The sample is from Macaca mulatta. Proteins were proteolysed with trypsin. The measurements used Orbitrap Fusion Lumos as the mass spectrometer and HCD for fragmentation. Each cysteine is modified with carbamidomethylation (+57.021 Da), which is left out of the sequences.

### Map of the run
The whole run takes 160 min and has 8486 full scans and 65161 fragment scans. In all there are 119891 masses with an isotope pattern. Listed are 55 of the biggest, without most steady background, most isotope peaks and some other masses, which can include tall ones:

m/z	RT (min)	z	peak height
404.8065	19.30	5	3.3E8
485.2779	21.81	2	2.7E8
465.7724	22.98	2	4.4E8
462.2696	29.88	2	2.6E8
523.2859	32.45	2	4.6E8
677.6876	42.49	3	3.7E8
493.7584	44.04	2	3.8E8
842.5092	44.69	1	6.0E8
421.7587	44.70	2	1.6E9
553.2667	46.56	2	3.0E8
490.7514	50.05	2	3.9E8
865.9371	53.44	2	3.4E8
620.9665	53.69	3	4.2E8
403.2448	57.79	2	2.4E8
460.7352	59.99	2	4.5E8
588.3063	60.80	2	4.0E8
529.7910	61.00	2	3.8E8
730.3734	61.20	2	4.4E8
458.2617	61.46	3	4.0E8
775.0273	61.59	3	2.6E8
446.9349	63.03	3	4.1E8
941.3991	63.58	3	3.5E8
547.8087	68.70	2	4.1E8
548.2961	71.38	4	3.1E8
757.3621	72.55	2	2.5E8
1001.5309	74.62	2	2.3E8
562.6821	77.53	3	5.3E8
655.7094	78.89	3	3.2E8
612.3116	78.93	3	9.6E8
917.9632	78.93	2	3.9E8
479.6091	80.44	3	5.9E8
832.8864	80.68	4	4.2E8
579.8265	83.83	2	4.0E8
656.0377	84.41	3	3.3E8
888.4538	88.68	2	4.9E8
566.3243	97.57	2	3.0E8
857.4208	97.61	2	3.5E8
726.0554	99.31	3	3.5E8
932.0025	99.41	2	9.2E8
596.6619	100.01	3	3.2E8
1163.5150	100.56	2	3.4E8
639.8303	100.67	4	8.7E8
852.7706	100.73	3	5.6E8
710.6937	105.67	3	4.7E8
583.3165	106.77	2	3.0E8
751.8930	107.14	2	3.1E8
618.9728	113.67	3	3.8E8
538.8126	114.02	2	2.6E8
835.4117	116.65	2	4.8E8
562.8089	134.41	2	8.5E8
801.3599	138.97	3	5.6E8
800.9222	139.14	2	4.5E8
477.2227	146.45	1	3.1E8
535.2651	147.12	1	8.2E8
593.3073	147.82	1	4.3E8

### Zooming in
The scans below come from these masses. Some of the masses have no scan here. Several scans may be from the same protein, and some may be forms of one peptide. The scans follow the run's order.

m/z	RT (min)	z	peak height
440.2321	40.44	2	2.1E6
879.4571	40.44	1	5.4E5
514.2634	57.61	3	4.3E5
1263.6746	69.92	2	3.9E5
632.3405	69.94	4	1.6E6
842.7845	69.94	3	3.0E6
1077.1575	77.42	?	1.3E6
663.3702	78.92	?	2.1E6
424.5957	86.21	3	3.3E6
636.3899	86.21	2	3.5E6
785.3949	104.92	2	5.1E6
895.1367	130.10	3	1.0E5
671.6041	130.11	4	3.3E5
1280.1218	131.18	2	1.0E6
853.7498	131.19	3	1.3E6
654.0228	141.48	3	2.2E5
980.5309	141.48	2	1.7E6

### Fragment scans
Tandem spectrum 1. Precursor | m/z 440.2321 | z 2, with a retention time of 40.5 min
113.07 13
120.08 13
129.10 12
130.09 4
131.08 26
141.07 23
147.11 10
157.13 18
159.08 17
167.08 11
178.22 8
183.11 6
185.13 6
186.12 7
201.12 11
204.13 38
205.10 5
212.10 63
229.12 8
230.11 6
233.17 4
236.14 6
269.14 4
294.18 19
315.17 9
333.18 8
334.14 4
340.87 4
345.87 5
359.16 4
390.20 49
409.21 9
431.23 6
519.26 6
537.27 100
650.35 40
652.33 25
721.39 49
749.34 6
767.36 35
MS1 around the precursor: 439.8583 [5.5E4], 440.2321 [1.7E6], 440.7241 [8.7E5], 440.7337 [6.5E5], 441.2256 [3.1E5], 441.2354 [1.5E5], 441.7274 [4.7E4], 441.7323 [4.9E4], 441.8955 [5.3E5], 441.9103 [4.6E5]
Peptide: GTALFGEGK
Confidence: very high, 99%
Protein: Apolipoprotein B-100 (APOB, F7CEU1)
Identified fragments: 147.11 = y1 | 204.13 = y2 | 333.18 = y3 | 390.20 = y4 | 537.27 = y5 | 269.14 = y5^2+ | 650.35 = y6 | 721.39 = y7 | 159.08 = b2 | 230.11 = b3 | 129.10 = y1-H2O | 130.09 = y1-NH3 | 186.12 = y2-H2O | 315.17 = y3-H2O | 519.26 = y5-H2O | 141.07 = b2-H2O | 212.10 = b3-H2O | 131.08 = a2 | 431.23 = parent-H2O^2+ | 157.13 = AL-CO internal | 185.13 = AL internal | 205.10 = FG internal | 334.14 = FGE internal | 120.08 = Imm-F

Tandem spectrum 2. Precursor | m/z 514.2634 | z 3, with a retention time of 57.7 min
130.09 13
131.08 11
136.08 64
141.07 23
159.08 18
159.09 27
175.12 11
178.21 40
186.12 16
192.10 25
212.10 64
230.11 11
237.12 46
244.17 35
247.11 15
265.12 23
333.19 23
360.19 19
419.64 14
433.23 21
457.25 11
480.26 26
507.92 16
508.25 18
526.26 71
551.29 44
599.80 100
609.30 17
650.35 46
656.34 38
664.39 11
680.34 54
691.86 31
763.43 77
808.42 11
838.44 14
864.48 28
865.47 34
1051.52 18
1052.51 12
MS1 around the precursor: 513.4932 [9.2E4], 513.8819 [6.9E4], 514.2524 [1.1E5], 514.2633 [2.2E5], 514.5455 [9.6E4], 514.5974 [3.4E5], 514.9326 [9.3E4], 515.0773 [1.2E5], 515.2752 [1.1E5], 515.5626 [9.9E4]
Compared with scan 1, this peptide measures about 661.32 Da heavier. Recurring here: that scan's b2 and b3. Moved by the same mass, divided by the ion's charge: that scan's y1 to 808.42 (y7 here), y2 to 865.47 (y8 here), y4 to 1051.52 (y10 here), y5^2+ to 599.80 (y11^2+ here).
Peptide: GTALFGEGKAEFTGR
Confidence: very high, 99%
Protein: Apolipoprotein B-100 (APOB, F7CEU1)
Identified fragments: 175.12 = y1 | 333.19 = y3 | 480.26 = y4 | 609.30 = y5 | 680.34 = y6 | 808.42 = y7 | 865.47 = y8 | 433.23 = y8^2+ | 1051.52 = y10 | 526.26 = y10^2+ | 599.80 = y11^2+ | 656.34 = y12^2+ | 691.86 = y13^2+ | 159.08 = b2 | 230.11 = b3 | 141.07 = b2-H2O | 212.10 = b3-H2O | 131.08 = a2 | 186.12 = GK internal

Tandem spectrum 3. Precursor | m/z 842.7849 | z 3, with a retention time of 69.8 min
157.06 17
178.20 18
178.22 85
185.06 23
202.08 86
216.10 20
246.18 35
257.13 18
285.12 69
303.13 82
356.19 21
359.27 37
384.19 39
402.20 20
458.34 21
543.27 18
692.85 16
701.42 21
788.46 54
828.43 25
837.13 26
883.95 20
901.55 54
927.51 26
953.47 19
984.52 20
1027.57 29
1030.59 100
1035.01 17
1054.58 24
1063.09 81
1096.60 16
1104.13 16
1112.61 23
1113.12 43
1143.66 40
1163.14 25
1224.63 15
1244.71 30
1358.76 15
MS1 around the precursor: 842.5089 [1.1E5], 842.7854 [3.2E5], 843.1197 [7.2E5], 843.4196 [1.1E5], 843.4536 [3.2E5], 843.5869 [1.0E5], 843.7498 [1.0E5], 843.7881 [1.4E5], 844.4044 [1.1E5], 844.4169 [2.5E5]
Peptide: SNTVASLHTEKNTLELSNEVIVK
Confidence: very high, 99%
Protein: Apolipoprotein B-100 (APOB, F7CEU1)
Identified fragments: 246.18 = y2 | 359.27 = y3 | 458.34 = y4 | 701.42 = y6 | 788.46 = y7 | 901.55 = y8 | 1030.59 = y9 | 1143.66 = y10 | 1244.71 = y11 | 1358.76 = y12 | 927.51 = y16^2+ | 1027.57 = y18^2+ | 1063.09 = y19^2+ | 1112.61 = y20^2+ | 1163.14 = y21^2+ | 202.08 = b2 | 303.13 = b3 | 402.20 = b4 | 1035.01 = b19^2+ | 1054.58 = y19-NH3^2+ | 185.06 = b2-NH3 | 285.12 = b3-H2O | 384.19 = b4-H2O | 216.10 = NT internal | 1113.12 = y20^2+ isotope

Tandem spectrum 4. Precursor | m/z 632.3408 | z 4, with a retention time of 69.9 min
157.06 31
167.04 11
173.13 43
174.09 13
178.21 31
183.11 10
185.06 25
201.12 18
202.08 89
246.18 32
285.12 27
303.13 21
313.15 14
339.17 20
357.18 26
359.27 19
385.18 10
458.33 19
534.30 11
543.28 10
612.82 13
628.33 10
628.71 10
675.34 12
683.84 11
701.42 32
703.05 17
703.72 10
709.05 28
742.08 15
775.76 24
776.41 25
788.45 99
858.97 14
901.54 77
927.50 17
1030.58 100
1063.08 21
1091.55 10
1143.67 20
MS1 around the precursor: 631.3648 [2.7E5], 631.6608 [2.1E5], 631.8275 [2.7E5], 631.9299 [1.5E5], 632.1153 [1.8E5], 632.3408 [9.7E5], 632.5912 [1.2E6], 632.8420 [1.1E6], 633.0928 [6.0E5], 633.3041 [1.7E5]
The same neutral mass as scan 3, in a different charge state and at about the same time. Shared peaks include that scan's y4, y6, y7, y8, y9, y10, y16^2+ and y19^2+.
Peptide: SNTVASLHTEKNTLELSNEVIVK
Confidence: very high, 99%
Protein: Apolipoprotein B-100 (APOB, F7CEU1)
Identified fragments: 246.18 = y2 | 359.27 = y3 | 458.33 = y4 | 701.42 = y6 | 788.45 = y7 | 901.54 = y8 | 1030.58 = y9 | 1143.67 = y10 | 858.97 = y15^2+ | 927.50 = y16^2+ | 1063.08 = y19^2+ | 709.05 = y19^3+ | 742.08 = y20^3+ | 775.76 = y21^3+ | 202.08 = b2 | 303.13 = b3 | 185.06 = b2-NH3 | 285.12 = b3-H2O | 385.18 = b4-NH3 | 683.84 = b13-NH3^2+ | 174.09 = a2 | 173.13 = TV-CO internal | 183.11 = TV-H2O internal | 201.12 = TV internal

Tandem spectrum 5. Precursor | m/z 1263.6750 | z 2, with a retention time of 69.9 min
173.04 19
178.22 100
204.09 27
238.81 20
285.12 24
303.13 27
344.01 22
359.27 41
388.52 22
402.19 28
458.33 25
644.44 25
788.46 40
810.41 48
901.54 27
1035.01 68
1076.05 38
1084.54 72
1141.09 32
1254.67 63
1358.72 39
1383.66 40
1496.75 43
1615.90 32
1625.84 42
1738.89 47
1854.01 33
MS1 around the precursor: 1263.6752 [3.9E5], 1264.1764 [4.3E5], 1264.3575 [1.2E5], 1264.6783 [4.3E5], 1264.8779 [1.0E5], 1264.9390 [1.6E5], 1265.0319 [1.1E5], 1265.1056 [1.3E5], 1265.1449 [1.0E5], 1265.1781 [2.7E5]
The same neutral mass as scan 4, in a different charge state and at about the same time. Recurring here: that scan's b3, y3, y4, y7 and y8.
Peptide: SNTVASLHTEKNTLELSNEVIVK
Confidence: very high, 99%
Protein: Apolipoprotein B-100 (APOB, F7CEU1)
Identified fragments: 359.27 = y3 | 458.33 = y4 | 788.46 = y7 | 901.54 = y8 | 1615.90 = y14 | 1854.01 = y16 | 303.13 = b3 | 402.19 = b4 | 810.41 = b8 | 1383.66 = b13 | 1496.75 = b14 | 1625.84 = b15 | 1738.89 = b16 | 1035.01 = b19^2+ | 1084.54 = b20^2+ | 1141.09 = b21^2+ | 285.12 = b3-H2O | 1076.05 = b20-NH3^2+ | 1254.67 = parent-H2O^2+

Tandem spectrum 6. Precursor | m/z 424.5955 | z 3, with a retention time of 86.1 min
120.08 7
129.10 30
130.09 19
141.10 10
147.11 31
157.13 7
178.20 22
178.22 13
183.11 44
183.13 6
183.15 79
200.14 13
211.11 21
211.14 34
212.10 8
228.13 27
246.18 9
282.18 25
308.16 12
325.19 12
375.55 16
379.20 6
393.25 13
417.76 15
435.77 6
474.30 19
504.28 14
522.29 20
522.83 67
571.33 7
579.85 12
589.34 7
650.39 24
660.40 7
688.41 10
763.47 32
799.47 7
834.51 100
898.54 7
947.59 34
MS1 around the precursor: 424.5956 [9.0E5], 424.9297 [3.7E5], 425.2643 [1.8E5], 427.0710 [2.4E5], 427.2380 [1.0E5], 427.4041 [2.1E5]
Peptide: INPLALKEFVK
Confidence: very high, 99%
Protein: Apolipoprotein B-100 (APOB, F7CEU1)
Identified fragments: 147.11 = y1 | 246.18 = y2 | 393.25 = y3 | 522.29 = y4 | 650.39 = y5 | 763.47 = y6 | 834.51 = y7 | 417.76 = y7^2+ | 947.59 = y8 | 474.30 = y8^2+ | 522.83 = y9^2+ | 579.85 = y10^2+ | 228.13 = b2 | 325.19 = b3 | 129.10 = y1-H2O | 130.09 = y1-NH3 | 504.28 = y4-H2O | 571.33 = y10-NH3^2+ | 211.11 = b2-NH3 | 308.16 = b3-NH3 | 200.14 = a2 | 183.15 = PL-CO internal | 211.14 = PL internal | 212.10 = NP internal | 282.18 = PLA internal | 120.08 = Imm-F

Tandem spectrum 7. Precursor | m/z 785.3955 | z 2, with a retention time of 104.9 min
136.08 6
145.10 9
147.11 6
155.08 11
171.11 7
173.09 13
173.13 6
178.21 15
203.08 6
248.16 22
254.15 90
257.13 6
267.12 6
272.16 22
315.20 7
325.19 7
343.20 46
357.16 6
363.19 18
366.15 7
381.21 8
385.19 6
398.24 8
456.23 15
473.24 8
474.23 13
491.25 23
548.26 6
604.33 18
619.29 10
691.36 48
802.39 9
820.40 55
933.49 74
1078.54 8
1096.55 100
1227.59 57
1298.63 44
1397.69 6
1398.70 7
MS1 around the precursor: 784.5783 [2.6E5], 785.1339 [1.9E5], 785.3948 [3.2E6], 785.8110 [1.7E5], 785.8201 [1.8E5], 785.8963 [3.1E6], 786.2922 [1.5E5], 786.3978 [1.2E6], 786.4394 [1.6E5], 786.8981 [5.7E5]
Peptide: ATVAMYLESLQDTK
Confidence: very high, 99%
Protein: Apolipoprotein B-100 (APOB, F7CEU1)
Identified fragments: 147.11 = y1 | 248.16 = y2 | 363.19 = y3 | 491.25 = y4 | 604.33 = y5 | 691.36 = y6 | 820.40 = y7 | 933.49 = y8 | 1096.55 = y9 | 1227.59 = y10 | 1298.63 = y11 | 1397.69 = y12 | 173.09 = b2 | 272.16 = b3 | 343.20 = b4 | 473.24 = y4-H2O | 802.39 = y7-H2O | 1078.54 = y9-H2O | 155.08 = b2-H2O | 254.15 = b3-H2O | 325.19 = b4-H2O | 456.23 = b5-H2O | 619.29 = b6-H2O | 145.10 = a2 | 315.20 = a4 | 171.11 = VA internal | 203.08 = AM internal | 366.15 = AMY internal | 136.08 = Imm-Y | 1398.70 = y12 isotope

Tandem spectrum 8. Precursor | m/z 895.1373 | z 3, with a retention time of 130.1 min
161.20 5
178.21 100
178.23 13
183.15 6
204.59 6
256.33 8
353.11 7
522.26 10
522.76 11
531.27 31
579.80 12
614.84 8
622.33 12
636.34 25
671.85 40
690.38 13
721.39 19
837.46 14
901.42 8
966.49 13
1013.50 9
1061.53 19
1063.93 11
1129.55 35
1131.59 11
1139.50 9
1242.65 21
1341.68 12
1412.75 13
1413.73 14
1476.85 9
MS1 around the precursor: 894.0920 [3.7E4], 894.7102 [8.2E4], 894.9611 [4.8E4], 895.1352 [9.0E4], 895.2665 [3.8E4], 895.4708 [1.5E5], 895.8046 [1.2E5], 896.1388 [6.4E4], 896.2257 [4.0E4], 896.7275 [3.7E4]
Peptide: NTHRHSITNPLAVLYEFTSQNIK
Confidence: high, 90%
Protein: Apolipoprotein B-100 (APOB, F7CEU1)
Identified fragments: 690.38 = y6 | 837.46 = y7 | 966.49 = y8 | 1129.55 = y9 | 1242.65 = y10 | 1341.68 = y11 | 1412.75 = y12 | 1061.53 = b9 | 531.27 = b9^2+ | 579.80 = b10^2+ | 636.34 = b11^2+ | 671.85 = b12^2+ | 721.39 = b13^2+ | 522.26 = b9-H2O^2+ | 522.76 = b9-NH3^2+

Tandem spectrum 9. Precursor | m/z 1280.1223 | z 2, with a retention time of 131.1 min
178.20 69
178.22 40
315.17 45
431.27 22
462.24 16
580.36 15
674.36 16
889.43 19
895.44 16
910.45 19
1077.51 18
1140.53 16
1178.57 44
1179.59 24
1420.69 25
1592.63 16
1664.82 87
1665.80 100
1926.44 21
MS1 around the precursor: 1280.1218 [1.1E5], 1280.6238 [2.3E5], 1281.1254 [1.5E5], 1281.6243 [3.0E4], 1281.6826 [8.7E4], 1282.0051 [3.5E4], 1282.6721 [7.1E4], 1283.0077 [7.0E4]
Peptide: NSLFFSAQPFEITTSTNNEGNLK
Confidence: high, 90%
Protein: Apolipoprotein B-100 (APOB, F7CEU1)
Identified fragments: 431.27 = y4 | 674.36 = y6 | 889.43 = y8 | 1077.51 = y10 | 1178.57 = y11 | 1420.69 = y13 | 1664.82 = y15 | 1179.59 = y21^2+ | 315.17 = b3 | 462.24 = b4 | 895.44 = b8 | 1665.80 = y15 isotope

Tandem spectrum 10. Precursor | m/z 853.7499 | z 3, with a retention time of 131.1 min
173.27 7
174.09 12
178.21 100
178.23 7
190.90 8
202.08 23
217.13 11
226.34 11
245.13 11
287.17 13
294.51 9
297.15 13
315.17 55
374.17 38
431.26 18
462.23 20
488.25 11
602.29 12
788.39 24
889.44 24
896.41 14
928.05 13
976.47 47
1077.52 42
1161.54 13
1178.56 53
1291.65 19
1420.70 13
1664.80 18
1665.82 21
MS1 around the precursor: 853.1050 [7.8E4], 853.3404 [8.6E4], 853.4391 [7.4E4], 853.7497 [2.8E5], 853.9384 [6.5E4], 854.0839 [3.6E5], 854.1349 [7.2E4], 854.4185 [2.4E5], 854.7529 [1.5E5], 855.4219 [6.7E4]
The same neutral mass as scan 9, in a different charge state and at about the same time. Recurring here: that scan's b3, b4, y4, y8, y10, y11, y13 and y15.
Peptide: NSLFFSAQPFEITTSTNNEGNLK
Confidence: very high, 99%
Protein: Apolipoprotein B-100 (APOB, F7CEU1)
Identified fragments: 431.26 = y4 | 788.39 = y7 | 889.44 = y8 | 976.47 = y9 | 1077.52 = y10 | 1178.56 = y11 | 1291.65 = y12 | 1420.70 = y13 | 1664.80 = y15 | 202.08 = b2 | 315.17 = b3 | 462.23 = b4 | 1161.54 = y11-NH3 | 297.15 = b3-H2O | 174.09 = a2 | 287.17 = a3 | 217.13 = PF-CO internal | 245.13 = PF internal | 374.17 = PFE internal

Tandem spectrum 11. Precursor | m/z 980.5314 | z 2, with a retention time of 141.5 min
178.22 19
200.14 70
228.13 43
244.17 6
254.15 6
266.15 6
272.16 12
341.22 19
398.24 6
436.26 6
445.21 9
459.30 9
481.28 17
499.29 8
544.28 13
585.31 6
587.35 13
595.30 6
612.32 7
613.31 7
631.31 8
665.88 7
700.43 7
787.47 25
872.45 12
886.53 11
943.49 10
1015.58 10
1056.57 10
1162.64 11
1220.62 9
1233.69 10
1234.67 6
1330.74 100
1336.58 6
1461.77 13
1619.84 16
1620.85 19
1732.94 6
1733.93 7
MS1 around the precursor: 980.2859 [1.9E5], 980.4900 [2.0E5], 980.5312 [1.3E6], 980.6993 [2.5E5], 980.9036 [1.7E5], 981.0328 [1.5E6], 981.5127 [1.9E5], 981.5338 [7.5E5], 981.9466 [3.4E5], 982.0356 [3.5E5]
Peptide: NILGTMPAFEVSLQALQK
Confidence: very high, 99%
Protein: Apolipoprotein B-100 (APOB, F7CEU1)
Identified fragments: 459.30 = y4 | 587.35 = y5 | 700.43 = y6 | 787.47 = y7 | 886.53 = y8 | 1015.58 = y9 | 1162.64 = y10 | 1233.69 = y11 | 1330.74 = y12 | 665.88 = y12^2+ | 1461.77 = y13 | 1619.84 = y15 | 1732.94 = y16 | 228.13 = b2 | 341.22 = b3 | 398.24 = b4 | 499.29 = b5 | 481.28 = b5-H2O | 612.32 = b6-H2O | 613.31 = b6-NH3 | 200.14 = a2 | 254.15 = LGT-H2O internal | 272.16 = LGT internal | 445.21 = PAFE internal | 544.28 = PAFEV internal | 1620.85 = y15 isotope

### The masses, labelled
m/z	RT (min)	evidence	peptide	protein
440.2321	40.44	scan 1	GTALFGEGK	APOB
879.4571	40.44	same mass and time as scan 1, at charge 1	GTALFGEGK	APOB
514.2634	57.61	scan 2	GTALFGEGKAEFTGR	APOB
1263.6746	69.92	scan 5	SNTVASLHTEKNTLELSNEVIVK	APOB
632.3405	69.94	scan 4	SNTVASLHTEKNTLELSNEVIVK	APOB
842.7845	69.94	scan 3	SNTVASLHTEKNTLELSNEVIVK	APOB
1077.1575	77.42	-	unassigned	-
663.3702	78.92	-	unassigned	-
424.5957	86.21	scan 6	INPLALKEFVK	APOB
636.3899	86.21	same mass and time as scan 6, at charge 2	INPLALKEFVK	APOB
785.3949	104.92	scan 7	ATVAMYLESLQDTK	APOB
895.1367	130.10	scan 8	NTHRHSITNPLAVLYEFTSQNIK	APOB
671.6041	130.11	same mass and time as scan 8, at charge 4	NTHRHSITNPLAVLYEFTSQNIK	APOB
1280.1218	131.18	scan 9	NSLFFSAQPFEITTSTNNEGNLK	APOB
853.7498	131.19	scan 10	NSLFFSAQPFEITTSTNNEGNLK	APOB
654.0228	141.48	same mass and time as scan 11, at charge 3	NILGTMPAFEVSLQALQK	APOB
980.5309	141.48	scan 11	NILGTMPAFEVSLQALQK	APOB

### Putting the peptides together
- Scans 1, 2, 3, 4, 5, 6, 7, 8, 9, 10 and 11: 8 peptides of Apolipoprotein B-100 (APOB, F7CEU1). These scans cover residues 2471-2484, 2588-2605, 2815-2825, 2850-2872, 3002-3016, 3031-3053 and 3176-3198 of its 4555 residues.